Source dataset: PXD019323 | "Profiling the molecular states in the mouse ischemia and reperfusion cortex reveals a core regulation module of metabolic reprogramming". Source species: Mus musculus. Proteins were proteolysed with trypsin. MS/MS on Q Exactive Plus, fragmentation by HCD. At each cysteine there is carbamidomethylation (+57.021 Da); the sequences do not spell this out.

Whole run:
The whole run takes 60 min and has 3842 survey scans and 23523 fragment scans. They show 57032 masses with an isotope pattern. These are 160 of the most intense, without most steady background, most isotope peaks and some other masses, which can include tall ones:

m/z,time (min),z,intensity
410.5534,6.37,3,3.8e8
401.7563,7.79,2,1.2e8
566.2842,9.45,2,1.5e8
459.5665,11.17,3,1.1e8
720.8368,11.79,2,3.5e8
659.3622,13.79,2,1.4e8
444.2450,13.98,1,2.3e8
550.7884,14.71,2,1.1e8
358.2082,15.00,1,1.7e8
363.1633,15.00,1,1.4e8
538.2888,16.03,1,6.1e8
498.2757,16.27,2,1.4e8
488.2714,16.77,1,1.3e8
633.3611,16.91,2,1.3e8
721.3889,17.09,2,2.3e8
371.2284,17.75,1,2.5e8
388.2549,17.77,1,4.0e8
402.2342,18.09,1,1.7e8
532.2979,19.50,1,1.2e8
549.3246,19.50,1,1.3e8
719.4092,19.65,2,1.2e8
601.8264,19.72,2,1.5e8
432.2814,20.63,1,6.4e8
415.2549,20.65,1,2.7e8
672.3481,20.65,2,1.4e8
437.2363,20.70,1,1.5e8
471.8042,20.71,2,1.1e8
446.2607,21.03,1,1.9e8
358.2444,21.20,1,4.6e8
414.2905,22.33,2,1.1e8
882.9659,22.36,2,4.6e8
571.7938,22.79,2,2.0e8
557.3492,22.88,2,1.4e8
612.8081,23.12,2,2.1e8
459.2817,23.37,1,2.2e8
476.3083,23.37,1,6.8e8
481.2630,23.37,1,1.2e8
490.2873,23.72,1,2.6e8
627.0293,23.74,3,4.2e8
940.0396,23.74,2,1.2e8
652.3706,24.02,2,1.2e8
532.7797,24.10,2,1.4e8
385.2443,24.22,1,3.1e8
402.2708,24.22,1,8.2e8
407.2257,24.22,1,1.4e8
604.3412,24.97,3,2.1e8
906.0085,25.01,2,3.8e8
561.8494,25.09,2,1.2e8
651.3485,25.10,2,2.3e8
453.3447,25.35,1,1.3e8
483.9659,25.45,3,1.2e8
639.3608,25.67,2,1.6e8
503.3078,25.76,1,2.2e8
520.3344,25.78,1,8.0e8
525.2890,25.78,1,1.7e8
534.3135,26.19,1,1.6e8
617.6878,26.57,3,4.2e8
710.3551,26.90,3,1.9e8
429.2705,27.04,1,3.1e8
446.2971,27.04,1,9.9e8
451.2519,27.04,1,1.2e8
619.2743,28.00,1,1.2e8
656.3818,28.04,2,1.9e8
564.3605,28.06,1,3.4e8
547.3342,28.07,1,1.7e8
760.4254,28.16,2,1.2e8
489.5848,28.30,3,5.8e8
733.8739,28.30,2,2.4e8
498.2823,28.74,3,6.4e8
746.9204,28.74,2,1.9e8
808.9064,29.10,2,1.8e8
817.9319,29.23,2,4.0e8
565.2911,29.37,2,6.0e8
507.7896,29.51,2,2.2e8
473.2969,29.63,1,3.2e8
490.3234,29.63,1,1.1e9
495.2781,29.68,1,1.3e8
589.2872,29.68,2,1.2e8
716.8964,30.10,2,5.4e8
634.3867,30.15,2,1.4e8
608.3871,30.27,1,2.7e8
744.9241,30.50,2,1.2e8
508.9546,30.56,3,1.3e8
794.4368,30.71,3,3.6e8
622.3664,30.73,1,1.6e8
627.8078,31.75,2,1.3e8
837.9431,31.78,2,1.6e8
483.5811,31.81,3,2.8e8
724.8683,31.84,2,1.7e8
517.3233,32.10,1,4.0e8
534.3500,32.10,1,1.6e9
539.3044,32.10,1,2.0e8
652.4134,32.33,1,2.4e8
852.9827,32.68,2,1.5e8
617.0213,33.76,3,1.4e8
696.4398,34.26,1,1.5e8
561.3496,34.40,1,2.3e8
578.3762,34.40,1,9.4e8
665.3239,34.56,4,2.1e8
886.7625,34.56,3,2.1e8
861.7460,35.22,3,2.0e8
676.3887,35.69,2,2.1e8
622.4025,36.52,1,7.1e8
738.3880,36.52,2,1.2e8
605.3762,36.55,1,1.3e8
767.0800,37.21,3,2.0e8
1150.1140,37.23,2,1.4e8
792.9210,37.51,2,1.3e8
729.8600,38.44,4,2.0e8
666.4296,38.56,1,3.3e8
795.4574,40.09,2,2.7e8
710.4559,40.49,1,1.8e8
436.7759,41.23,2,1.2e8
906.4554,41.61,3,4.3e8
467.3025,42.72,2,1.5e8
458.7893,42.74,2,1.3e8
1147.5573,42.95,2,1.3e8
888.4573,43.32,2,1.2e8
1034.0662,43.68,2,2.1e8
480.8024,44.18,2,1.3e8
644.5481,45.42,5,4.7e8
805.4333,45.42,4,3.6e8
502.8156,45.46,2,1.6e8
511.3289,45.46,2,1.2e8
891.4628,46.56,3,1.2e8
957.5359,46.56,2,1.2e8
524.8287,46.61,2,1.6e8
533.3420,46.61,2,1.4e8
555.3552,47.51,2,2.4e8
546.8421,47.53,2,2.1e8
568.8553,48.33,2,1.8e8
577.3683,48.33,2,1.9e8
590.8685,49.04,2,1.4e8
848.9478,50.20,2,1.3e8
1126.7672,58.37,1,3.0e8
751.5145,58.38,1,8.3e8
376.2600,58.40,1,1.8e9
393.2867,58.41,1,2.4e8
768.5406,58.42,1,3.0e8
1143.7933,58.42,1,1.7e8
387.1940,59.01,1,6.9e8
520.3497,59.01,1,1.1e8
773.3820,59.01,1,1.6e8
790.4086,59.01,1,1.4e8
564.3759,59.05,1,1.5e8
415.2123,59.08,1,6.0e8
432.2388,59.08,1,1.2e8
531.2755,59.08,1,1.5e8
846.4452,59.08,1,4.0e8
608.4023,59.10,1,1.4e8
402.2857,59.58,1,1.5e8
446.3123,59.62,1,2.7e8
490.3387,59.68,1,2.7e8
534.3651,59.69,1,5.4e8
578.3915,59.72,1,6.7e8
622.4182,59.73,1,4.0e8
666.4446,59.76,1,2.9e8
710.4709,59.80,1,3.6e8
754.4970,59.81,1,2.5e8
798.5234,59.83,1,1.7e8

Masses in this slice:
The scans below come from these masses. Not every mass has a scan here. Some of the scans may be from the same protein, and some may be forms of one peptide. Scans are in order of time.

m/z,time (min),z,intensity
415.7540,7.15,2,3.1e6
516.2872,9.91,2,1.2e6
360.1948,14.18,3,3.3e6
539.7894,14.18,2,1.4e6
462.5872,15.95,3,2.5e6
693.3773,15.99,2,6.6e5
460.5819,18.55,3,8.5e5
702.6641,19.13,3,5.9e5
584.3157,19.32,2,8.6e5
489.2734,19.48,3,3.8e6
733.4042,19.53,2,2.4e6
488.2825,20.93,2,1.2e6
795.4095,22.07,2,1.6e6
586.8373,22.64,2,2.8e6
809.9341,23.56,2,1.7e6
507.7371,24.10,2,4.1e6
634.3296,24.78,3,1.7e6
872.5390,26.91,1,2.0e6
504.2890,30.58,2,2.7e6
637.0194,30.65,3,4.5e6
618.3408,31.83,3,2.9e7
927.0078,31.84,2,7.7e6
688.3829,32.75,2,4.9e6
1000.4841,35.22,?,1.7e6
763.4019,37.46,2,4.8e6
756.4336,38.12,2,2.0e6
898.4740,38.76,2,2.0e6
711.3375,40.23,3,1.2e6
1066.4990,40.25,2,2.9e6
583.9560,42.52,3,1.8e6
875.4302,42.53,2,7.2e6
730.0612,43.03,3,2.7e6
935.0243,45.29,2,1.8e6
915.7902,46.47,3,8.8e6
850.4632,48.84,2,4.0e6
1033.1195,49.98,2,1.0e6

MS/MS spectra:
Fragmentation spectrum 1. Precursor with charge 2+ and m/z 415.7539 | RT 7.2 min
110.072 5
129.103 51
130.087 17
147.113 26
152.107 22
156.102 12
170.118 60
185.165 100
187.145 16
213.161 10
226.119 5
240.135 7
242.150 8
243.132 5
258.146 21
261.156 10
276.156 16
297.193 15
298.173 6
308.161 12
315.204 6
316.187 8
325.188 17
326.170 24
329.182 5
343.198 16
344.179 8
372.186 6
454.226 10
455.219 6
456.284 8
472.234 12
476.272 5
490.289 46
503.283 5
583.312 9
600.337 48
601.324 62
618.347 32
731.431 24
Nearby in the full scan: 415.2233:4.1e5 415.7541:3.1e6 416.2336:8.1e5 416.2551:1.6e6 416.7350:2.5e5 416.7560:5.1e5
Rank 1: VLQETIK, 80%
Identified fragments: 129.103: y(1)-H2O, 130.087: y(1)-NH3, 147.113: y(1), 185.165: a(2), 213.161: b(2), 242.150: internal LQ, 490.289: y(4), 600.337: y(5)-H2O, 601.324: y(5)-NH3, 618.347: y(5), 731.431: y(6)

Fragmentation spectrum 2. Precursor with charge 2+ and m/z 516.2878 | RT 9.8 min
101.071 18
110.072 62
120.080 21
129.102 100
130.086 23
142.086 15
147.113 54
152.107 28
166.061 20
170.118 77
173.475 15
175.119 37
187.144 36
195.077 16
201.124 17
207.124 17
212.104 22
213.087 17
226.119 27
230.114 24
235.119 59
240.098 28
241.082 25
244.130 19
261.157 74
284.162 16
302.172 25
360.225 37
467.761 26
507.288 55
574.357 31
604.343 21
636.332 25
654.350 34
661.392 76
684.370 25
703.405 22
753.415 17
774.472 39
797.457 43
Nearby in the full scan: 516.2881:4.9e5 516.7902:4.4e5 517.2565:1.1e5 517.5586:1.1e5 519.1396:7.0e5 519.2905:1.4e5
Rank 1: QELSK(hib)VNK, 90%
Source protein: Ribosome-binding protein 1 (Rrbp1, Q99PL5)
Identified fragments: 101.071: a(1), 129.102: y(1)-H2O, 130.086: y(1)-NH3, 147.113: y(1), 201.124: internal LS, 230.114: a(2), 240.098: b(2)-H2O, 241.082: b(2)-NH3, 244.130: y(2)-NH3, 261.157: y(2), 284.162: internal SK(hib)-H2O, 302.172: internal SK(hib), 360.225: y(3), 507.288: parent-H2O^2, 574.357: y(4), 654.350: b(5)-H2O, 661.392: y(5), 753.415: b(6)-H2O, 774.472: y(6)

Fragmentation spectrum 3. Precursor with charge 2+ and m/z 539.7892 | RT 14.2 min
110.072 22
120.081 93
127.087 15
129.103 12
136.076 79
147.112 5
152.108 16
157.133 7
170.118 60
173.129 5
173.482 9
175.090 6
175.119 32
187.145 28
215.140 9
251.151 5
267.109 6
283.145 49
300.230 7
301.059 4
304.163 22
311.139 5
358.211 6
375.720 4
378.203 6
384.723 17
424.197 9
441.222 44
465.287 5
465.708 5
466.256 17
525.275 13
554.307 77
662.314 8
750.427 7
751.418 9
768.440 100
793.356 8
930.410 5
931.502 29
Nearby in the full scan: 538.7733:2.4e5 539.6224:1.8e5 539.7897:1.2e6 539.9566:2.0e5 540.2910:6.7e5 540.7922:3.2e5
Rank 1: FYK(hib)LHER, 90%
Source protein: Coronin-1A (Coro1a, O89053) (or a close relative)
Identified fragments: 110.072: imm(H), 120.081: imm(F), 136.076: imm(Y), 175.119: y(1), 251.151: internal LH, 267.109: internal HE, 283.145: a(2), 304.163: y(2), 311.139: b(2), 375.720: y(5)-H2O^2, 378.203: internal YK(hib), 384.723: y(5)^2, 424.197: y(3)-NH3, 441.222: y(3), 465.287: internal K(hib)LH, 466.256: y(6)^2, 525.275: b(3), 554.307: y(4), 750.427: y(5)-H2O, 751.418: y(5)-NH3, 768.440: y(5), 931.502: y(6)

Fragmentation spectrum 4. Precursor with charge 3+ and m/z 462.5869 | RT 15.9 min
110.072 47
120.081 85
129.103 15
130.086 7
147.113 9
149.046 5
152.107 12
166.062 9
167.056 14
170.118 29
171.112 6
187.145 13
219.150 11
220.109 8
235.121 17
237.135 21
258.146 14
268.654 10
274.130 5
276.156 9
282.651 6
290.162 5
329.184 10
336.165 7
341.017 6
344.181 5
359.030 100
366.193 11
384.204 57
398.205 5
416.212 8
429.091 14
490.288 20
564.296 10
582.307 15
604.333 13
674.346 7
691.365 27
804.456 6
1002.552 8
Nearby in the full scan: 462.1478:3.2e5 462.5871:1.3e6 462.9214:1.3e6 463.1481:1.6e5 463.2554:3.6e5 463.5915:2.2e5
Rank 1: FVHPTLSNK(hib)EK, 90%
Source protein: Receptor expression-enhancing protein 2 (Reep2, Q8VCD6)
Identified fragments: 110.072: imm(H), 120.081: imm(F), 129.103: y(1)-H2O, 130.086: y(1)-NH3, 147.113: y(1), 219.150: a(2), 235.121: internal HP, 237.135: y(3)-NH3^2, 258.146: y(2)-H2O, 276.156: y(2), 282.651: b(5)-H2O^2, 329.184: internal NK(hib), 344.181: internal K(hib)E, 366.193: b(3)-H2O, 384.204: b(3), 490.288: y(3), 564.296: b(5)-H2O, 582.307: b(5), 604.333: y(4), 691.365: y(5), 804.456: y(6), 1002.552: y(8)

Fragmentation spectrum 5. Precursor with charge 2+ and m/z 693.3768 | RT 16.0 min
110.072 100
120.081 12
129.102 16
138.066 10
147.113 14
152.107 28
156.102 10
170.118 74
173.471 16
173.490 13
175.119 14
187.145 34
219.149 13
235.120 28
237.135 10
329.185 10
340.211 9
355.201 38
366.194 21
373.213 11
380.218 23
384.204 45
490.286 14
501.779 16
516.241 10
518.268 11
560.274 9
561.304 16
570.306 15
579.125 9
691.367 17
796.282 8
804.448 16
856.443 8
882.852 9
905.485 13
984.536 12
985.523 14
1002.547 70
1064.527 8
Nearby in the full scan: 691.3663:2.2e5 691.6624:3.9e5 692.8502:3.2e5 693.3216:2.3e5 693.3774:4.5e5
The same neutral mass as scan 4, at another charge and at about the same time. Shared peaks include that scan's b(3), y(1), y(3), y(5), y(6) and y(8).
Rank 1: FVHPTLSNK(hib)EK, 85%
Source protein: Receptor expression-enhancing protein 2 (Reep2, Q8VCD6)
Identified fragments: 110.072: imm(H), 120.081: imm(F), 129.102: y(1)-H2O, 147.113: y(1), 219.149: a(2), 235.120: internal HP, 237.135: internal VH, 329.185: internal NK(hib), 366.194: b(3)-H2O, 384.204: b(3), 490.286: y(3), 501.779: y(8)^2, 561.304: y(9)-H2O^2, 570.306: y(9)^2, 691.367: y(5), 804.448: y(6), 905.485: y(7), 984.536: y(8)-H2O, 985.523: y(8)-NH3, 1002.547: y(8)

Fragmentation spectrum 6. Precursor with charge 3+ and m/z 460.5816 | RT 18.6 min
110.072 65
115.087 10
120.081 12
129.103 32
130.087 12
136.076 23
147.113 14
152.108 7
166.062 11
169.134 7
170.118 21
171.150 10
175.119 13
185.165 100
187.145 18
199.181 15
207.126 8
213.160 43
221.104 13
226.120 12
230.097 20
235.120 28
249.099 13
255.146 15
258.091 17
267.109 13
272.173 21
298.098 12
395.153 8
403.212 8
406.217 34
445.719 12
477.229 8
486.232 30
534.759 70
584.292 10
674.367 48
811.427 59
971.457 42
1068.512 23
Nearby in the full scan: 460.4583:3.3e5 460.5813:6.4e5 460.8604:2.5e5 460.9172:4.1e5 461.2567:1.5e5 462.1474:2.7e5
Rank 1: LVVPCHK(hib)GMPR, 90%
Source protein: Tyrosine-protein kinase Fyn (Fyn, P39688)
Identified fragments: 110.072: imm(H), 175.119: y(1), 185.165: a(2), 213.160: b(2), 230.097: internal PC-CO, 255.146: y(2)-NH3, 258.091: internal PC, 272.173: y(2), 298.098: internal CH, 395.153: internal PCH, 403.212: y(3), 406.217: y(6)^2, 486.232: y(7)^2, 534.759: y(8)^2, 584.292: y(9)^2, 674.367: y(5), 811.427: y(6), 971.457: y(7), 1068.512: y(8)

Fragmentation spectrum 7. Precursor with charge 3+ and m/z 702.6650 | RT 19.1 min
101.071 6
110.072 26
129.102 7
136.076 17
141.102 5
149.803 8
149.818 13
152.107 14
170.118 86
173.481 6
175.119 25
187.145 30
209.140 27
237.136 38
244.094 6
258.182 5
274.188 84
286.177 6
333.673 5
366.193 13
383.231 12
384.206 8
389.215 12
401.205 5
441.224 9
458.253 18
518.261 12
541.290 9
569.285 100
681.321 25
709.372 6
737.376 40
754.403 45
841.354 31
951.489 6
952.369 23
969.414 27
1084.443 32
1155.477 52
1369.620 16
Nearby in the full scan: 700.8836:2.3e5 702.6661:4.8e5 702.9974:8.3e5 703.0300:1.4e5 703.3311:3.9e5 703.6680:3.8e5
Rank 1: HVFGQPAK(hib)ADQCYEDVR, 90%
Source protein: Coronin-1A (Coro1a, O89053)
Identified fragments: 101.071: imm(Q), 110.072: imm(H), 136.076: imm(Y), 175.119: y(1), 209.140: a(2), 237.136: b(2), 244.094: internal DQ, 258.182: internal AK(hib)-CO, 274.188: y(2), 286.177: internal AK(hib), 333.673: b(6)^2, 366.193: b(3)-H2O, 383.231: internal PAK(hib), 384.206: b(3), 389.215: y(3), 401.205: internal K(hib)AD, 441.224: b(4), 518.261: y(4), 541.290: a(5), 569.285: b(5), 681.321: y(5), 737.376: b(7), 841.354: y(6), 969.414: y(7), 1084.443: y(8), 1155.477: y(9), 1369.620: y(10)

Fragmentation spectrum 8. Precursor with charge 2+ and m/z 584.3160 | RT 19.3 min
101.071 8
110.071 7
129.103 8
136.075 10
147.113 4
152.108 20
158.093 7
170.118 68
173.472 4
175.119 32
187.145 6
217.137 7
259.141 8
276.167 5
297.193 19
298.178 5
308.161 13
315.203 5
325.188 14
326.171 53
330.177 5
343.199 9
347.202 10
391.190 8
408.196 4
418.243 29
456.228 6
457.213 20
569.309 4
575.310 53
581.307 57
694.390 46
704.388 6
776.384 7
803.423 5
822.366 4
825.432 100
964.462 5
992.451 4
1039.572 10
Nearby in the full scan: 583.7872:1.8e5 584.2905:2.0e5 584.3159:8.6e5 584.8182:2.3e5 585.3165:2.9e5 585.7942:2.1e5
Rank 1: QK(hib)MLYAATR, 90%
Source protein: Twinfilin-1 (Twf1, Q91YR1)
Identified fragments: 101.071: a(1), 136.075: imm(Y), 158.093: y(1)-NH3, 175.119: y(1), 259.141: y(2)-NH3, 276.167: y(2), 315.203: a(2), 325.188: b(2)-H2O, 326.171: b(2)-NH3, 330.177: y(3)-NH3, 343.199: b(2), 347.202: y(3), 408.196: internal MLY, 418.243: y(4), 456.228: b(3)-H2O, 457.213: b(3)-NH3, 569.309: b(4)-H2O, 575.310: parent-H2O^2, 581.307: y(5), 694.390: y(6), 803.423: b(6)-H2O, 825.432: y(7), 1039.572: y(8)

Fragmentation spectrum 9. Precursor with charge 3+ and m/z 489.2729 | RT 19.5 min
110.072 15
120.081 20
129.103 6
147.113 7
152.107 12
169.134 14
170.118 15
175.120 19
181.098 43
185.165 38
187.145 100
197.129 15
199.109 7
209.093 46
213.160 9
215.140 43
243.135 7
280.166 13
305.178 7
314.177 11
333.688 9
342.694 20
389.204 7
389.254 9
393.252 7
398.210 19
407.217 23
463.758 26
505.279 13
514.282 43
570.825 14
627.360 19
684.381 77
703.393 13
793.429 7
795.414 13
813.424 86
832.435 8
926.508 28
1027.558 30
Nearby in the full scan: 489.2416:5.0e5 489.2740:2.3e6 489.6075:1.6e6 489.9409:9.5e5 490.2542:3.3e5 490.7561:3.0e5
Rank 1: EPVITLEGHTK(hib)R, 90%
Source protein: Coronin-1A (Coro1a, O89053)
Identified fragments: 110.072: imm(H), 169.134: internal PV-CO, 175.120: y(1), 185.165: internal VI-CO, 187.145: internal IT-CO, 197.129: internal PV, 199.109: a(2), 209.093: b(2)-H2O, 213.160: internal VI, 215.140: internal IT, 243.135: internal LE, 305.178: y(4)-H2O^2, 333.688: y(5)-H2O^2, 342.694: y(5)^2, 389.254: y(2), 398.210: y(6)-H2O^2, 407.217: y(6)^2, 463.758: y(7)^2, 505.279: y(8)-H2O^2, 514.282: y(8)^2, 570.825: y(9)^2, 627.360: y(4), 684.381: y(5), 795.414: y(6)-H2O, 813.424: y(6), 926.508: y(7), 1027.558: y(8)

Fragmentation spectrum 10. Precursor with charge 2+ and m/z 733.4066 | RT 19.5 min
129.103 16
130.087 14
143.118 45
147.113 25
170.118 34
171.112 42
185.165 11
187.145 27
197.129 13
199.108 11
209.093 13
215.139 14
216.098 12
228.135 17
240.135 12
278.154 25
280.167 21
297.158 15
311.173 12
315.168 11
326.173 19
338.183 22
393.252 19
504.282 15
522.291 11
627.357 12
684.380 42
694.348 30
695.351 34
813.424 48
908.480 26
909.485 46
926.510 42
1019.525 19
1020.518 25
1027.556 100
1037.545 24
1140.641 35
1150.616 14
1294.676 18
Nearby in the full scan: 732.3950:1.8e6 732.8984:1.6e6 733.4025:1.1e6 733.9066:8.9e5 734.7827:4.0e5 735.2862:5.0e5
The same neutral mass as scan 9, in a different charge state and at about the same time. Shared peaks include scan 9's y(4), y(5), y(6), y(7) and y(8).
Rank 1: EPVITLEGHTK(hib)R, 85%
Source protein: Coronin-1A (Coro1a, O89053)
Identified fragments: 187.145: internal IT-CO, 197.129: internal PV, 199.108: a(2), 209.093: b(2)-H2O, 215.139: internal IT, 326.173: b(3), 522.291: b(5)-H2O, 627.357: y(4), 684.380: y(5), 813.424: y(6), 909.485: y(7)-NH3, 926.510: y(7), 1027.556: y(8), 1140.641: y(9)

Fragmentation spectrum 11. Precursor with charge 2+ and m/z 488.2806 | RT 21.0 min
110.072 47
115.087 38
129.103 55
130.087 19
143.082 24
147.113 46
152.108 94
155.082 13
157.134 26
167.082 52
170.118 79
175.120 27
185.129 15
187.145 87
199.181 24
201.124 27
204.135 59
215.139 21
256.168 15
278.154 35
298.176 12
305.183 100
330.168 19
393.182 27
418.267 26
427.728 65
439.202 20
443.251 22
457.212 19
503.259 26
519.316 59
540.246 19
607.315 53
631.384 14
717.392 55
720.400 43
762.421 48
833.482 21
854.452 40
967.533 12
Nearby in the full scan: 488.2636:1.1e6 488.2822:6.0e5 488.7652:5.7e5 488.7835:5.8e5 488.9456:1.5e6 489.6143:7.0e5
Rank 1: AALIK(hib)DMK, 90%
Source protein: Heme oxygenase 2 (Hmox2, O70252)
Identified fragments: 115.087: a(2), 129.103: y(1)-H2O, 130.087: y(1)-NH3, 143.082: b(2), 147.113: y(1), 256.168: b(3), 278.154: y(2), 393.182: y(3), 443.251: internal IK(hib)D, 607.315: y(4), 720.400: y(5), 833.482: y(6)

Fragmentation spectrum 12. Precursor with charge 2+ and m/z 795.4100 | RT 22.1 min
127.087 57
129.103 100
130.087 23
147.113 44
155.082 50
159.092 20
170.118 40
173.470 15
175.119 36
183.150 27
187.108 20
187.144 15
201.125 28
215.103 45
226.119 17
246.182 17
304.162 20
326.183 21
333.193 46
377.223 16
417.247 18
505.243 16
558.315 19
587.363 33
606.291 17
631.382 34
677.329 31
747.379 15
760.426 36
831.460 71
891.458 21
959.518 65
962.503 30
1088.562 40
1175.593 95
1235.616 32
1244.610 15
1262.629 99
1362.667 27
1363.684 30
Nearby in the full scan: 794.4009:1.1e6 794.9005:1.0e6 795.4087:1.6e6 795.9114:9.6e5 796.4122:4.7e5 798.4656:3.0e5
Rank 1: KVGDDIAK(hib)ATGDWK, 90%
Source protein: Large ribosomal subunit protein uL11 (Rpl12, P35979)
Identified fragments: 129.103: y(1)-H2O, 130.087: y(1)-NH3, 147.113: y(1), 159.092: imm(W), 333.193: y(2), 505.243: y(4), 606.291: y(5), 677.329: y(6), 891.458: y(7), 962.503: y(8), 1362.667: y(12)

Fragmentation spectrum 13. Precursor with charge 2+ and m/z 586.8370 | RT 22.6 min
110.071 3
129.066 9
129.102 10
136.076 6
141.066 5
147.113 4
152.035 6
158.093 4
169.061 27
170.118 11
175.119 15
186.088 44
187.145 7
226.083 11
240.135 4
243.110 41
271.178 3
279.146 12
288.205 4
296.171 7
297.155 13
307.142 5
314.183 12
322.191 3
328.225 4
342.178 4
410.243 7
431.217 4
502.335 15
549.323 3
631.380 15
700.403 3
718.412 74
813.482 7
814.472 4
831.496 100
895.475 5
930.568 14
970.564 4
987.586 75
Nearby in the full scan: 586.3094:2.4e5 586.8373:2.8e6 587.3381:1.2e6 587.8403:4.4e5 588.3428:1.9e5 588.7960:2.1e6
Rank 1: GQGVLSEK(hib)LR, 90%
Source protein: Receptor expression-enhancing protein 2 (Reep2, Q8VCD6)
Identified fragments: 158.093: a(2), 169.061: b(2)-NH3, 175.119: y(1), 186.088: b(2), 226.083: b(3)-NH3, 243.110: b(3), 271.178: y(2)-NH3, 288.205: y(2), 314.183: a(4), 328.225: internal K(hib)L, 342.178: b(4), 431.217: internal SEK(hib), 502.335: y(3), 549.323: y(9)-H2O^2, 631.380: y(4), 700.403: y(5)-H2O, 718.412: y(5), 813.482: y(6)-H2O, 814.472: y(6)-NH3, 831.496: y(6), 930.568: y(7), 970.564: y(8)-NH3, 987.586: y(8)

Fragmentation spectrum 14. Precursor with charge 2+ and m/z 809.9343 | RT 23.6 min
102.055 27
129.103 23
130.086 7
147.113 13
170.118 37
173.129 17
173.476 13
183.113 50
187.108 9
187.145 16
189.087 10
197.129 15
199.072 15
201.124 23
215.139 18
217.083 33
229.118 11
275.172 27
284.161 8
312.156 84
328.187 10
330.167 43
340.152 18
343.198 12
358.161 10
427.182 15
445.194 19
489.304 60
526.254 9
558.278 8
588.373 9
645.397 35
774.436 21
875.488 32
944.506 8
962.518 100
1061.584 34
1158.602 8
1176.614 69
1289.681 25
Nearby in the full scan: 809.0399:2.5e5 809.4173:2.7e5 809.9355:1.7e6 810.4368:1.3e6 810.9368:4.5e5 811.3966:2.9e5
Rank 1: LSEIDVSTEGVK(hib)GAK, 90%
Source protein: EF-hand domain-containing protein D2 (Efhd2, Q9D8Y0)
Identified fragments: 102.055: imm(E), 129.103: y(1)-H2O, 130.086: y(1)-NH3, 147.113: y(1), 173.129: a(2), 183.113: b(2)-H2O, 187.108: internal VS, 189.087: internal ST, 199.072: internal SE-H2O, 201.124: b(2), 217.083: internal SE, 229.118: internal ID, 275.172: y(3), 312.156: b(3)-H2O, 328.187: internal IDV, 330.167: b(3), 340.152: internal EID-H2O, 343.198: internal K(hib)GA, 358.161: internal EID, 445.194: internal SEID, 489.304: y(4), 558.278: b(5), 588.373: y(5), 645.397: y(6), 774.436: y(7), 875.488: y(8), 944.506: y(9)-H2O, 962.518: y(9), 1061.584: y(10), 1158.602: y(11)-H2O, 1176.614: y(11)

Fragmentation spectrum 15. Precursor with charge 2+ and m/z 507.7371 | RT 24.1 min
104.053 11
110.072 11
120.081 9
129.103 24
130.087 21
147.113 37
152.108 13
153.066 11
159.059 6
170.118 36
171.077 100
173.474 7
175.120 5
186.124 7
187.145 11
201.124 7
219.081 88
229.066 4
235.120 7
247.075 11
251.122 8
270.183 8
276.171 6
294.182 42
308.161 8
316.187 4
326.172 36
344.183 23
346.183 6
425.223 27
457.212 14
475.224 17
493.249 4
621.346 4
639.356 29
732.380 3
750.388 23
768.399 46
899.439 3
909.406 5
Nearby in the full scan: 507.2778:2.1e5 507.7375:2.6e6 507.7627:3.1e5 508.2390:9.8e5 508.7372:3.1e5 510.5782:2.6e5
Rank 1: DMEK(hib)MFK, 90%
Source protein: EF-hand domain-containing protein D2 (Efhd2, Q9D8Y0)
Identified fragments: 104.053: imm(M), 120.081: imm(F), 129.103: y(1)-H2O, 130.087: y(1)-NH3, 147.113: y(1), 219.081: a(2), 229.066: b(2)-H2O, 247.075: b(2), 276.171: y(2)-H2O, 294.182: y(2), 316.187: internal EK(hib)-CO, 326.172: internal EK(hib)-H2O, 344.183: internal EK(hib), 346.183: internal K(hib)M, 425.223: y(3), 457.212: internal MEK(hib)-H2O, 475.224: internal MEK(hib), 493.249: internal K(hib)MF, 621.346: y(4)-H2O, 639.356: y(4), 750.388: y(5)-H2O, 768.399: y(5), 899.439: y(6)

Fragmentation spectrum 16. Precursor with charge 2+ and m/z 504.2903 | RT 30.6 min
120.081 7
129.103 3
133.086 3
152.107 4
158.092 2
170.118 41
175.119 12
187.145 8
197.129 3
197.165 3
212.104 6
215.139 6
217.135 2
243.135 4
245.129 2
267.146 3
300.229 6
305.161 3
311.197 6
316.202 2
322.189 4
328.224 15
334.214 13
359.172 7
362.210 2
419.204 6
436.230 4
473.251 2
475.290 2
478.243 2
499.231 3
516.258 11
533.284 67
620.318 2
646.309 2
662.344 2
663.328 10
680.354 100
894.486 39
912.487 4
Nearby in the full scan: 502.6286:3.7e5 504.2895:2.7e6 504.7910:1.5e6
Rank 1: IK(hib)FPNFR, 90%
Source protein: MICOS complex subunit MIC13 (Micos13, Q8R404)
Identified fragments: 120.081: imm(F), 158.092: y(1)-NH3, 175.119: y(1), 212.104: internal PN, 217.135: internal FP-CO, 245.129: internal FP, 267.146: y(4)^2, 300.229: a(2), 305.161: y(2)-NH3, 311.197: b(2)-NH3, 322.189: y(2), 328.224: b(2), 334.214: internal K(hib)F-CO, 359.172: internal FPN, 362.210: internal K(hib)F, 419.204: y(3)-NH3, 436.230: y(3), 475.290: b(3), 516.258: y(4)-NH3, 533.284: y(4), 663.328: y(5)-NH3, 680.354: y(5), 894.486: y(6)

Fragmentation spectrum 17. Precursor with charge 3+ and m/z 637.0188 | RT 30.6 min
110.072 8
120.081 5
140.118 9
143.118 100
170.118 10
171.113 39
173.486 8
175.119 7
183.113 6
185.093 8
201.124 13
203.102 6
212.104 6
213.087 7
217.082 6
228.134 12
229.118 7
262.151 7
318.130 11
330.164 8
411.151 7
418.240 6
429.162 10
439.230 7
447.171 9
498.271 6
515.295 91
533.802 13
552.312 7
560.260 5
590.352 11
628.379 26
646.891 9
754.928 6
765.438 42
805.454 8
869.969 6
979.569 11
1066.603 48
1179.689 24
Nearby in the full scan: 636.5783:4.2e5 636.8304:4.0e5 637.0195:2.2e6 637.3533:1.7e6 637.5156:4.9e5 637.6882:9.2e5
Rank 1: AVETTDIISK(hib)HLPGVSR, 90%
Source protein: Serine/threonine-protein phosphatase PGAM5, mitochondrial (Pgam5, Q8BX10)
Identified fragments: 110.072: imm(H), 143.118: a(2), 171.113: b(2), 175.119: y(1), 183.113: internal IS-H2O, 185.093: internal TT-H2O, 201.124: internal IS, 203.102: internal TT, 217.082: internal TD, 229.118: internal VE, 262.151: y(2), 318.130: internal TTD, 330.164: internal VET, 418.240: y(4), 439.230: internal SK(hib)H, 447.171: internal ETTD, 498.271: y(5)-NH3, 515.295: y(5), 533.802: y(9)^2, 552.312: internal ISK(hib)H, 590.352: y(10)^2, 628.379: y(6), 646.891: y(11)^2, 754.928: y(13)^2, 765.438: y(7), 805.454: y(14)^2, 869.969: y(15)^2, 979.569: y(8), 1066.603: y(9), 1179.689: y(10)

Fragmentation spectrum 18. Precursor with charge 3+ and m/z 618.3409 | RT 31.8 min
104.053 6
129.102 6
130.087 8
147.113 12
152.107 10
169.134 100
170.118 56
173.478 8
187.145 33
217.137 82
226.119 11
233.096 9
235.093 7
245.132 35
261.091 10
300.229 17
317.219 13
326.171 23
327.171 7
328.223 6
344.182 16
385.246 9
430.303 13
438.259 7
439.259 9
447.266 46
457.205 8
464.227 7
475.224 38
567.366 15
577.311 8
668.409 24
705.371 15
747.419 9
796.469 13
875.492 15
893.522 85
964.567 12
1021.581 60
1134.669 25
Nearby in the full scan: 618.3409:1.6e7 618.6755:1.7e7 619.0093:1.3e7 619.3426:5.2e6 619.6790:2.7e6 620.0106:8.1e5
Rank 1: LMMEK(hib)LGAPQTHLGLK, 90%
Source protein: EF-hand domain-containing protein D2 (Efhd2, Q9D8Y0) (or a close relative)
Identified fragments: 104.053: imm(M), 129.102: y(1)-H2O, 130.087: y(1)-NH3, 147.113: y(1), 217.137: a(2), 226.119: internal PQ, 233.096: internal ME-CO, 245.132: b(2), 261.091: internal ME, 300.229: internal K(hib)L-CO, 317.219: y(3), 326.171: internal EK(hib)-H2O, 328.223: internal K(hib)L, 344.182: internal EK(hib), 385.246: internal K(hib)LG, 430.303: y(4), 438.259: y(8)-H2O^2, 447.266: y(8)^2, 464.227: internal PQTH, 475.224: internal MEK(hib), 567.366: y(5), 577.311: internal PQTHL, 668.409: y(6), 796.469: y(7), 893.522: y(8), 964.567: y(9), 1021.581: y(10), 1134.669: y(11)

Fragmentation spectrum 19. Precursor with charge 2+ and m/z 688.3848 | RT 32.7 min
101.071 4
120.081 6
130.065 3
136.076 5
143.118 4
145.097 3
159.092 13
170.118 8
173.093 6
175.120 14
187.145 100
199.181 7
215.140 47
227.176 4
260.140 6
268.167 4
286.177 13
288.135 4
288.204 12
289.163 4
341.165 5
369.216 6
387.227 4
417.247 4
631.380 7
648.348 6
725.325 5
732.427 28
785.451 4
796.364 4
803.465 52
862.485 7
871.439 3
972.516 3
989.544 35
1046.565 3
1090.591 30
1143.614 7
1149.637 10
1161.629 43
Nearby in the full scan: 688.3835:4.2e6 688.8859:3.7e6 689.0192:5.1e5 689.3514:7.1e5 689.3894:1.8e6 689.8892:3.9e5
Rank 1: TLATWATK(hib)ELR, 90%
Source protein: Importin subunit beta-1 (Kpnb1, P70168)
Identified fragments: 145.097: internal AT-CO, 159.092: imm(W), 173.093: internal AT, 175.120: y(1), 187.145: a(2), 215.140: b(2), 260.140: internal TW-CO, 268.167: b(3)-H2O, 286.177: b(3), 288.135: internal TW, 288.204: y(2), 369.216: b(4)-H2O, 387.227: b(4), 417.247: y(3), 631.380: y(4), 732.427: y(5), 785.451: y(6)-H2O, 803.465: y(6), 972.516: y(7)-NH3, 989.544: y(7), 1090.591: y(8), 1143.614: y(9)-H2O, 1161.629: y(9)

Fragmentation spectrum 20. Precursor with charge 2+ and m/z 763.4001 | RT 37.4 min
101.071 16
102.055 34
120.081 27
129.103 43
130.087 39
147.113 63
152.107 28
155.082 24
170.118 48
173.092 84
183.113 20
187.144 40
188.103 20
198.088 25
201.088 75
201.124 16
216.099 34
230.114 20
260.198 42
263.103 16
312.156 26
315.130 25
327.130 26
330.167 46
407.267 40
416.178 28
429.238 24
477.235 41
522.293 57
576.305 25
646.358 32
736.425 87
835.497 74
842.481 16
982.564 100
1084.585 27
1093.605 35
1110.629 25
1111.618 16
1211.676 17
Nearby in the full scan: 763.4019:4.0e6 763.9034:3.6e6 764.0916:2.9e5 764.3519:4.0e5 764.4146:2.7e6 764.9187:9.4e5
Rank 1: AENTQFVK(hib)DFLK, 90%
Source protein: Heme oxygenase 2 (Hmox2, O70252)
Identified fragments: 101.071: imm(Q), 102.055: imm(E), 120.081: imm(F), 129.103: y(1)-H2O, 130.087: y(1)-NH3, 147.113: y(1), 173.092: a(2), 188.103: internal NT-CO, 198.088: internal NT-H2O, 201.088: b(2), 216.099: internal NT, 230.114: internal TQ, 260.198: y(2), 263.103: internal DF, 315.130: b(3), 330.167: internal K(hib)D, 407.267: y(3), 416.178: b(4), 429.238: internal VK(hib)D, 477.235: internal K(hib)DF, 522.293: y(4), 576.305: internal FVK(hib)D, 736.425: y(5), 835.497: y(6), 982.564: y(7), 1093.605: y(8)-NH3, 1110.629: y(8), 1211.676: y(9)

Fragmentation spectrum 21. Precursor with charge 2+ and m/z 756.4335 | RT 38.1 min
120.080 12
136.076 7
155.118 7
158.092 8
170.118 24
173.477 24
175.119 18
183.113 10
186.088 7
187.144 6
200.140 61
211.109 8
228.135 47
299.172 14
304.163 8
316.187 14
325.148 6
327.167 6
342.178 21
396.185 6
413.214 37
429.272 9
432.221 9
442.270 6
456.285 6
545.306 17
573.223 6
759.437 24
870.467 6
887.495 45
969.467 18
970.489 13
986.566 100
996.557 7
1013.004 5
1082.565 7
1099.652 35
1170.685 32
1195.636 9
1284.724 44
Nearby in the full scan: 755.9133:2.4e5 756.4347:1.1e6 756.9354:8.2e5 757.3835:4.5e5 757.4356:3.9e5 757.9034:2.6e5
Rank 1: NLNAIVQK(hib)LQER, 90%
Source protein: Coronin-1A (Coro1a, O89053)
Identified fragments: 158.092: y(1)-NH3, 175.119: y(1), 186.088: internal NA, 200.140: a(2), 211.109: b(2)-NH3, 228.135: b(2), 299.172: internal LNA, 304.163: y(2), 325.148: b(3)-NH3, 342.178: b(3), 396.185: b(4)-NH3, 413.214: b(4), 432.221: y(3), 442.270: internal VQK(hib), 456.285: internal QK(hib)L, 545.306: y(4), 759.437: y(5), 870.467: y(6)-NH3, 887.495: y(6), 986.566: y(7), 1099.652: y(8), 1170.685: y(9), 1284.724: y(10)

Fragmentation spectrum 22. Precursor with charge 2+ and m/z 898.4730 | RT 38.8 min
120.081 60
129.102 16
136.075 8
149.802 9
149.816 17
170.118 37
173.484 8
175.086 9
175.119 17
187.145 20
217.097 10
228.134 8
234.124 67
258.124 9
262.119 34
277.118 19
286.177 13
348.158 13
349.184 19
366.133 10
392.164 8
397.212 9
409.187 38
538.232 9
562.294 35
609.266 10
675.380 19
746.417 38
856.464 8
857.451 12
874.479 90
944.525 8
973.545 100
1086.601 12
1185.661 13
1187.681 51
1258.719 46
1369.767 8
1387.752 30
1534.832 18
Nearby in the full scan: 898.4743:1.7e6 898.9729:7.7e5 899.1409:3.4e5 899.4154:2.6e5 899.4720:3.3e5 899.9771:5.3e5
Rank 1: NFFEAK(hib)VQAINVSSR, 90%
Source protein: EF-hand domain-containing protein D2 (Efhd2, Q9D8Y0)
Identified fragments: 120.081: imm(F), 175.119: y(1), 228.134: internal VQ, 234.124: a(2), 262.119: b(2), 277.118: internal FE, 286.177: internal AK(hib), 348.158: internal FEA, 349.184: y(3), 392.164: b(3)-NH3, 409.187: b(3), 538.232: b(4), 562.294: y(5), 609.266: b(5), 675.380: y(6), 746.417: y(7), 856.464: y(8)-H2O, 857.451: y(8)-NH3, 874.479: y(8), 973.545: y(9), 1187.681: y(10), 1258.719: y(11), 1369.767: y(12)-H2O, 1387.752: y(12), 1534.832: y(13)

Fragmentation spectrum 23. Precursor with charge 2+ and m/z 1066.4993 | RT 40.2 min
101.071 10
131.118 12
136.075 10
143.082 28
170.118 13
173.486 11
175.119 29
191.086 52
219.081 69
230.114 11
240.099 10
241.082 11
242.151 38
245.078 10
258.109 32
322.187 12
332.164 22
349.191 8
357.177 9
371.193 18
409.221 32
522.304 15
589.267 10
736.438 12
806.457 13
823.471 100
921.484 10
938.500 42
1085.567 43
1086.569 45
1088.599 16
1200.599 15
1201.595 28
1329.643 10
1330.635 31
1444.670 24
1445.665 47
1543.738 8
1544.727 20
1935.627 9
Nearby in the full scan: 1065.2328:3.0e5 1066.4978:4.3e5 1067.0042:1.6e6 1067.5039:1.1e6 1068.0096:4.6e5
Rank 1: SMIQEVDEDFDSK(hib)LSFR, 90%
Source protein: EF-hand domain-containing protein D2 (Efhd2, Q9D8Y0)
Identified fragments: 101.071: imm(Q), 175.119: y(1), 191.086: a(2), 219.081: b(2), 230.114: internal QE-CO, 240.099: internal QE-H2O, 242.151: internal IQ, 245.078: internal DE, 258.109: internal QE, 322.187: y(2), 332.164: b(3), 357.177: internal QEV, 371.193: internal IQE, 409.221: y(3), 522.304: y(4), 589.267: b(5), 736.438: y(5), 823.471: y(6), 938.500: y(7), 1085.567: y(8), 1086.569: y(8) M+1, 1200.599: y(9), 1329.643: y(10), 1444.670: y(11), 1543.738: y(12)

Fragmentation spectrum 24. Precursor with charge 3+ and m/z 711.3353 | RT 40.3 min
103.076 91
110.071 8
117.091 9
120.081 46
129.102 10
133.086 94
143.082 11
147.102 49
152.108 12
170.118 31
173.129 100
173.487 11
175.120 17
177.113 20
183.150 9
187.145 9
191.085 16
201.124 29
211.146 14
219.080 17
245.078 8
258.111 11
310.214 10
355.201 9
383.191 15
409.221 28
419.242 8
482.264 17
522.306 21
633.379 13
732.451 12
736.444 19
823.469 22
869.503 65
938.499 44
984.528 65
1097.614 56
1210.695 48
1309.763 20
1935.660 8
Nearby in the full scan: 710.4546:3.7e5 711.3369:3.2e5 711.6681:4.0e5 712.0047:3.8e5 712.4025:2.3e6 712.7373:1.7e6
Rank 1: SMIQEVDEDFDSK(hib)LSFR, 40%
Source protein: EF-hand domain-containing protein D2 (Efhd2, Q9D8Y0), if the peptide is right
Identified fragments: 120.081: imm(F), 175.120: y(1), 191.085: a(2), 219.080: b(2), 409.221: y(3), 522.306: y(4), 736.444: y(5), 823.469: y(6), 938.499: y(7)

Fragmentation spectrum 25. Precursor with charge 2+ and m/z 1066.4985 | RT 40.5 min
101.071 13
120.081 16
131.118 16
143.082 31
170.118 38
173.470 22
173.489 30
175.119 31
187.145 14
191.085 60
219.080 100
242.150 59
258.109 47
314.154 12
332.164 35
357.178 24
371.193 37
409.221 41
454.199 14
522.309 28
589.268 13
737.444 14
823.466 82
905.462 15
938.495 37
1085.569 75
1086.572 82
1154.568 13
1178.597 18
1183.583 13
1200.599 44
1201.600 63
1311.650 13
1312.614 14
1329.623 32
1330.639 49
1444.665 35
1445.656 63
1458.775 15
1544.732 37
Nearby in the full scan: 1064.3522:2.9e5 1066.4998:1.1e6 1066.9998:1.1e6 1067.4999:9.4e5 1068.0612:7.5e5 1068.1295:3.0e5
Same precursor as scan 23 and at about the same time. Recurring here: that scan's y(3), y(4), y(6), y(7), y(8), y(9), y(10) and y(11).
Rank 1: SMIQEVDEDFDSK(hib)LSFR, 90%
Source protein: EF-hand domain-containing protein D2 (Efhd2, Q9D8Y0)
Identified fragments: 101.071: imm(Q), 120.081: imm(F), 175.119: y(1), 191.085: a(2), 219.080: b(2), 242.150: internal IQ, 258.109: internal QE, 314.154: b(3)-H2O, 332.164: b(3), 357.178: internal QEV, 371.193: internal IQE, 409.221: y(3), 522.309: y(4), 589.268: b(5), 823.466: y(6), 938.495: y(7), 1085.569: y(8), 1086.572: y(8) M+1, 1183.583: y(9)-NH3, 1200.599: y(9), 1201.600: y(9) M+1, 1312.614: y(10)-NH3, 1329.623: y(10), 1444.665: y(11)

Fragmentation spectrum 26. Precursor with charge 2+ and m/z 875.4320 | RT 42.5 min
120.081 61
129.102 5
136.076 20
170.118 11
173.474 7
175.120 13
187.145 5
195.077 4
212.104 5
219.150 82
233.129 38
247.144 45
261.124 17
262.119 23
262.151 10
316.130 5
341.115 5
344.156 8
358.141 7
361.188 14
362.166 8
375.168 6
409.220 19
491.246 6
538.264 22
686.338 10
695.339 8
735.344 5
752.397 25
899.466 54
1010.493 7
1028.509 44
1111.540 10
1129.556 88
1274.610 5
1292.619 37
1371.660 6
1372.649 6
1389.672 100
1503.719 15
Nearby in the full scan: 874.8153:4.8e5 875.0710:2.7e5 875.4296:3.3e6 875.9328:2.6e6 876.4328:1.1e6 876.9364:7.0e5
Rank 1: VFNPYTEFK(hib)EFSR, 90%
Source protein: EF-hand domain-containing protein D2 (Efhd2, Q9D8Y0)
Identified fragments: 120.081: imm(F), 136.076: imm(Y), 175.120: y(1), 212.104: internal NP, 219.150: a(2), 233.129: internal PY-CO, 247.144: b(2), 261.124: internal PY, 262.119: internal FN, 262.151: y(2), 361.188: b(3), 375.168: internal NPY, 409.220: y(3), 538.264: y(4), 686.338: y(10)-H2O^2, 695.339: y(10)^2, 752.397: y(5), 899.466: y(6), 1010.493: y(7)-H2O, 1028.509: y(7), 1111.540: y(8)-H2O, 1129.556: y(8), 1274.610: y(9)-H2O, 1292.619: y(9), 1371.660: y(10)-H2O, 1372.649: y(10)-NH3, 1389.672: y(10), 1503.719: y(11)

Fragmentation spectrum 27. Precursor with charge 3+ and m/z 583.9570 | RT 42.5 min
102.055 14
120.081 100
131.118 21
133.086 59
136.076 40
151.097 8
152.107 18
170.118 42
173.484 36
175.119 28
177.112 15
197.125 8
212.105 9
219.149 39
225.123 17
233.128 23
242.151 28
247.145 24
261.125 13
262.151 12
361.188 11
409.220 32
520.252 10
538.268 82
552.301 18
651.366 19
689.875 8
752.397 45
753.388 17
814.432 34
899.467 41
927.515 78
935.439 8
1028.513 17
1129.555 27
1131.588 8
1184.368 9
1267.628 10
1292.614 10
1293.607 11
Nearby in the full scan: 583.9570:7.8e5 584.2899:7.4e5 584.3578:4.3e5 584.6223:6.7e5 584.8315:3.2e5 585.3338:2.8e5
Same neutral mass as scan 26, at another charge and at about the same time. Recurring here: that scan's y(2), y(3), y(4), y(5), y(6), y(7), y(8) and y(9).
Rank 1: VFNPYTEFK(hib)EFSR, 90%
Source protein: EF-hand domain-containing protein D2 (Efhd2, Q9D8Y0)
Identified fragments: 102.055: imm(E), 120.081: imm(F), 136.076: imm(Y), 175.119: y(1), 212.105: internal NP, 219.149: a(2), 247.145: b(2), 261.125: y(4)-NH3^2, 262.151: y(2), 361.188: b(3), 409.220: y(3), 520.252: y(4)-H2O, 538.268: y(4), 752.397: y(5), 899.467: y(6), 1028.513: y(7), 1129.555: y(8), 1292.614: y(9), 1293.607: y(9) M+1

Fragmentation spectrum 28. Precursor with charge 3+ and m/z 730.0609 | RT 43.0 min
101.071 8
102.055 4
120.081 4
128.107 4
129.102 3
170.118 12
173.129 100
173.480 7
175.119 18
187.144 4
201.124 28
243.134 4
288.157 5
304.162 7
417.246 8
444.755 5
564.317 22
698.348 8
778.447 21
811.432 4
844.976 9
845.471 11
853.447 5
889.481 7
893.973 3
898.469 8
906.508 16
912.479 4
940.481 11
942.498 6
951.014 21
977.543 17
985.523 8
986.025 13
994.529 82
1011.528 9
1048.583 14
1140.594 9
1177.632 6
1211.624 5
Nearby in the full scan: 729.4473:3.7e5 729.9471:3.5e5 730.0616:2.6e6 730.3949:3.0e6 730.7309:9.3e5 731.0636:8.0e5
Rank 1: TVSPDRLELEAAQK(hib)FLER, 90%
Source protein: Importin subunit beta-1 (Kpnb1, P70168)
Identified fragments: 101.071: imm(Q), 102.055: imm(E), 120.081: imm(F), 173.129: a(2), 175.119: y(1), 201.124: b(2), 243.134: internal LE, 288.157: b(3), 304.162: y(2), 417.246: y(3), 444.755: y(6)-H2O^2, 564.317: y(4), 778.447: y(5), 844.976: y(13)^2, 845.471: y(13)^2 M+1, 889.481: y(6)-NH3, 893.973: y(14)-NH3^2, 898.469: b(8), 906.508: y(6), 942.498: y(15)-NH3^2, 951.014: y(15)^2, 977.543: y(7), 985.523: y(16)-H2O^2, 986.025: y(16)-NH3^2, 994.529: y(16)^2, 1048.583: y(8), 1140.594: b(10), 1177.632: y(9), 1211.624: b(11)

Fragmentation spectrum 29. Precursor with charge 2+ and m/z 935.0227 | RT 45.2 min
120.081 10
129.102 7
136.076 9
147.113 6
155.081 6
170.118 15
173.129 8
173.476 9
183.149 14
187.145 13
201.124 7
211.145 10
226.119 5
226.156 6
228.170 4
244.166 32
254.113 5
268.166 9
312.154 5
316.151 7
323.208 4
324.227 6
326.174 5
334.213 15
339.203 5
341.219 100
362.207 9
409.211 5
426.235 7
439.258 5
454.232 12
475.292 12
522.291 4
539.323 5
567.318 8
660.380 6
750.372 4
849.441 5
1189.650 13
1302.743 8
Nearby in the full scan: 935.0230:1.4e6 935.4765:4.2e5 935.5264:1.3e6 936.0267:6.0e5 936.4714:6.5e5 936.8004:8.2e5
Rank 1: DAGPLLISLK(hib)DGYVPPK, 35%
Source protein: Coronin-1A (Coro1a, O89053), if the peptide is right
Identified fragments: 129.102: y(1)-H2O, 136.076: imm(Y), 147.113: y(1), 155.081: internal GP, 173.129: internal IS-CO, 183.149: internal PL-CO, 201.124: internal IS, 211.145: internal PL, 226.119: internal AGP, 226.156: y(2)-H2O, 244.166: y(2), 268.166: internal GPL, 323.208: y(3)-H2O, 324.227: internal PLL, 339.203: internal AGPL, 341.219: y(3), 426.235: a(5), 454.232: b(5), 539.323: b(10)-NH3^2, 567.318: b(6), 660.380: y(6), 1189.650: y(10), 1302.743: y(11)

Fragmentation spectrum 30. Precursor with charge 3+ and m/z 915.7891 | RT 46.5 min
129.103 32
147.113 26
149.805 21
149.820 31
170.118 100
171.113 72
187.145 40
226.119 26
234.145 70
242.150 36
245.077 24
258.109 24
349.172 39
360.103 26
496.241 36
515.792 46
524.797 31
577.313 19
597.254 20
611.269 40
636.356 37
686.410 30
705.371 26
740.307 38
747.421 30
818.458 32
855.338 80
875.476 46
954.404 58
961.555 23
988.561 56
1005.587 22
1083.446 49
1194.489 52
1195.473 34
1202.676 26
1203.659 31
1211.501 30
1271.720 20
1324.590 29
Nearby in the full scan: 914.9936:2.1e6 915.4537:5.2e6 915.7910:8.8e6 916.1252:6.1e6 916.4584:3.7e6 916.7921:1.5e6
Rank 1: LGAPQTHLGLK(hib)SMIQEVDEDFDSK selected as M+1, 90%
Source protein: EF-hand domain-containing protein D2 (Efhd2, Q9D8Y0)
Identified fragments: 129.103: y(1)-H2O, 147.113: y(1), 171.113: b(2), 226.119: internal PQ, 234.145: y(2), 242.150: b(3), 245.077: internal DE, 258.109: internal QE, 349.172: y(3), 360.103: internal DED, 496.241: y(4), 577.313: internal PQTHL, 597.254: y(10)-H2O^2, 611.269: y(5), 636.356: b(12)-H2O^2, 705.371: b(7), 740.307: y(6), 818.458: b(8), 855.338: y(7), 875.476: b(9), 954.404: y(8), 988.561: b(10), 1083.446: y(9), 1194.489: y(10)-NH3, 1211.501: y(10), 1271.720: b(12)-H2O, 1324.590: y(11)

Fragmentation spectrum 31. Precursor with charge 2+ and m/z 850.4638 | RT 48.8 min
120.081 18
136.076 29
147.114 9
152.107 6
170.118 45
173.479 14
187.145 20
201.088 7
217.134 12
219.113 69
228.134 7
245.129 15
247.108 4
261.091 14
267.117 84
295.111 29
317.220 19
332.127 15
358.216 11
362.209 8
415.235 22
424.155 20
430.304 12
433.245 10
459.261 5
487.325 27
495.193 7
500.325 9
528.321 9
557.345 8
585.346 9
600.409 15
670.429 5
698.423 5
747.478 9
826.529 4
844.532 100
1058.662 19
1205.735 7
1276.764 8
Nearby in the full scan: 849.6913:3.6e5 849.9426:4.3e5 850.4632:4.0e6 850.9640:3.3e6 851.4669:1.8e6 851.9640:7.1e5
Rank 1: YMEAFK(hib)PFLGIGLK, 90%
Source protein: Importin subunit beta-1 (Kpnb1, P70168)
Identified fragments: 120.081: imm(F), 136.076: imm(Y), 147.114: y(1), 201.088: internal EA, 217.134: internal PF-CO, 219.113: internal AF, 228.134: internal GIG, 245.129: internal PF, 261.091: internal ME, 267.117: a(2), 295.111: b(2), 317.220: y(3), 332.127: internal MEA, 358.216: internal PFL, 362.209: internal FK(hib), 415.235: internal PFLG, 424.155: b(3), 430.304: y(4), 433.245: internal AFK(hib), 459.261: internal FK(hib)P, 487.325: y(5), 495.193: b(4), 528.321: internal PFLGI, 585.346: internal PFLGIG, 600.409: y(6), 747.478: y(7), 844.532: y(8), 1058.662: y(9), 1205.735: y(10), 1276.764: y(11)

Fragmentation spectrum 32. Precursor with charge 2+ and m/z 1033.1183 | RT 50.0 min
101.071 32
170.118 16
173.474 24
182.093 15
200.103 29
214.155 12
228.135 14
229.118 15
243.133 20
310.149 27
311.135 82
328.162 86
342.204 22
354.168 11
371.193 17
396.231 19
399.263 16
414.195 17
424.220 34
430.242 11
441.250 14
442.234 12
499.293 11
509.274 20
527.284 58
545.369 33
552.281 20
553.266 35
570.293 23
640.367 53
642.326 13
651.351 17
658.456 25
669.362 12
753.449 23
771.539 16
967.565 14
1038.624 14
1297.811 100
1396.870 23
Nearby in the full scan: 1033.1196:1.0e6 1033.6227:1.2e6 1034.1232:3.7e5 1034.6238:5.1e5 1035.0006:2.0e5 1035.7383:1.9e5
Rank 1: QAQIEVVPSASALIIKALK(hib), 60%; QAQIEVVPSASALIIK(hib)ALK, 25%
The doubt is over which residue is modified.
Source protein: Large ribosomal subunit protein uL11 (Rpl12, P35979)
Identified fragments (best match): 101.071: a(1), 182.093: b(2)-H2O, 200.103: b(2), 229.118: internal EV, 243.133: internal IE, 310.149: b(3)-H2O, 311.135: b(3)-NH3, 328.162: b(3), 342.204: internal IEV, 371.193: internal QIE, 399.263: y(3)-H2O, 424.220: b(4)-NH3, 441.250: b(4), 442.234: internal AQIE, 527.284: internal PSASAL, 545.369: y(4), 552.281: b(5)-H2O, 553.266: b(5)-NH3, 570.293: b(5), 651.351: b(6)-H2O, 658.456: y(5), 669.362: b(6), 771.539: y(6), 1297.811: y(12), 1396.870: y(13)

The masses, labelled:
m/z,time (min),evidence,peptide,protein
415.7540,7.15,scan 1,VLQETIK (uncertain),-
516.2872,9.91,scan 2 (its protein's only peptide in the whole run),QELSK(hib)VNK,Rrbp1 (rests on one peptide)
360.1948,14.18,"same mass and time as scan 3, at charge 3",FYK(hib)LHER,Coro1a (or a close relative)
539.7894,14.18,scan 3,FYK(hib)LHER,Coro1a (or a close relative)
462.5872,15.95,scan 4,FVHPTLSNK(hib)EK,Reep2
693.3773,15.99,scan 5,FVHPTLSNK(hib)EK,Reep2
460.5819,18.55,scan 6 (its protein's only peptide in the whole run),LVVPCHK(hib)GMPR,Fyn (rests on one peptide)
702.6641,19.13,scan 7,HVFGQPAK(hib)ADQCYEDVR,Coro1a
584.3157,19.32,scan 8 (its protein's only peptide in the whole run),QK(hib)MLYAATR,Twf1 (rests on one peptide)
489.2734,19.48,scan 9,EPVITLEGHTK(hib)R,Coro1a
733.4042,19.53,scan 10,EPVITLEGHTK(hib)R,Coro1a
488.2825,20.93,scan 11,AALIK(hib)DMK,Hmox2
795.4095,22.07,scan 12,KVGDDIAK(hib)ATGDWK,Rpl12
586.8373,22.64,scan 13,GQGVLSEK(hib)LR,Reep2
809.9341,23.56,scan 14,LSEIDVSTEGVK(hib)GAK,Efhd2
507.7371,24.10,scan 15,DMEK(hib)MFK,Efhd2
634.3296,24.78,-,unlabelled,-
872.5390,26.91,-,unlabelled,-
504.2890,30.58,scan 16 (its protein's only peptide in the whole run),IK(hib)FPNFR,Micos13 (rests on one peptide)
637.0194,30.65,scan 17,AVETTDIISK(hib)HLPGVSR,Pgam5
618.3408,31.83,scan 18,LMMEK(hib)LGAPQTHLGLK,Efhd2 (or a close relative)
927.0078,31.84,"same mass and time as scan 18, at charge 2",LMMEK(hib)LGAPQTHLGLK,Efhd2 (or a close relative)
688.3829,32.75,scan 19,TLATWATK(hib)ELR,Kpnb1
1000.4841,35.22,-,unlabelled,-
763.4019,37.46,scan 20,AENTQFVK(hib)DFLK,Hmox2
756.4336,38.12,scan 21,NLNAIVQK(hib)LQER,Coro1a
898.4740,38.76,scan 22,NFFEAK(hib)VQAINVSSR,Efhd2
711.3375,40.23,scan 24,SMIQEVDEDFDSK(hib)LSFR (only a guess),"Efhd2, if the peptide is right"
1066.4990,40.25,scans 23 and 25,SMIQEVDEDFDSK(hib)LSFR,Efhd2
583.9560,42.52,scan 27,VFNPYTEFK(hib)EFSR,Efhd2
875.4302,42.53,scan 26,VFNPYTEFK(hib)EFSR,Efhd2
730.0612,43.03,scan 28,TVSPDRLELEAAQK(hib)FLER,Kpnb1
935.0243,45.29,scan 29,DAGPLLISLK(hib)DGYVPPK (only a guess),"Coro1a, if the peptide is right"
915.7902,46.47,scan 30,LGAPQTHLGLK(hib)SMIQEVDEDFDSK selected as M+1,Efhd2
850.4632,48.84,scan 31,YMEAFK(hib)PFLGIGLK,Kpnb1
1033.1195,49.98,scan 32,QAQIEVVPSASALIIKALK(hib) (site uncertain),Rpl12

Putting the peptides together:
- Scans 3, 7, 9, 10 and 21: 4 peptides of Coronin-1A (Coro1a, O89053). These scans cover residues 13-29, 122-133, 337-343 and 439-450 of its 461 residues. 1 of the peptides could also come from a close relative. Scan 29 may belong here too.
- Scans 4, 5 and 13: 2 peptides of Receptor expression-enhancing protein 2 (Reep2, Q8VCD6). These scans cover residues 91-101 and 140-149 of its 254 residues.
- Scans 11 and 20: 2 peptides of Heme oxygenase 2 (Hmox2, O70252). These scans cover residues 47-58 and 106-113 of its 315 residues.
- Scans 12 and 32: 2 peptides of Large ribosomal subunit protein uL11 (Rpl12, P35979). These scans cover residues 41-54 and 68-86 of its 165 residues.
- Scans 14, 15, 18, 22, 23, 25, 26, 27 and 30: 7 peptides of EF-hand domain-containing protein D2 (Efhd2, Q9D8Y0). These scans cover residues 79-91, 96-102, 119-151 and 177-206 of its 240 residues. 1 of the peptides could also come from a close relative. Scan 24 may belong here too.
- Scans 19, 28 and 31: 3 peptides of Importin subunit beta-1 (Kpnb1, P70168). These scans cover residues 10-27, 646-659 and 860-870 of its 876 residues.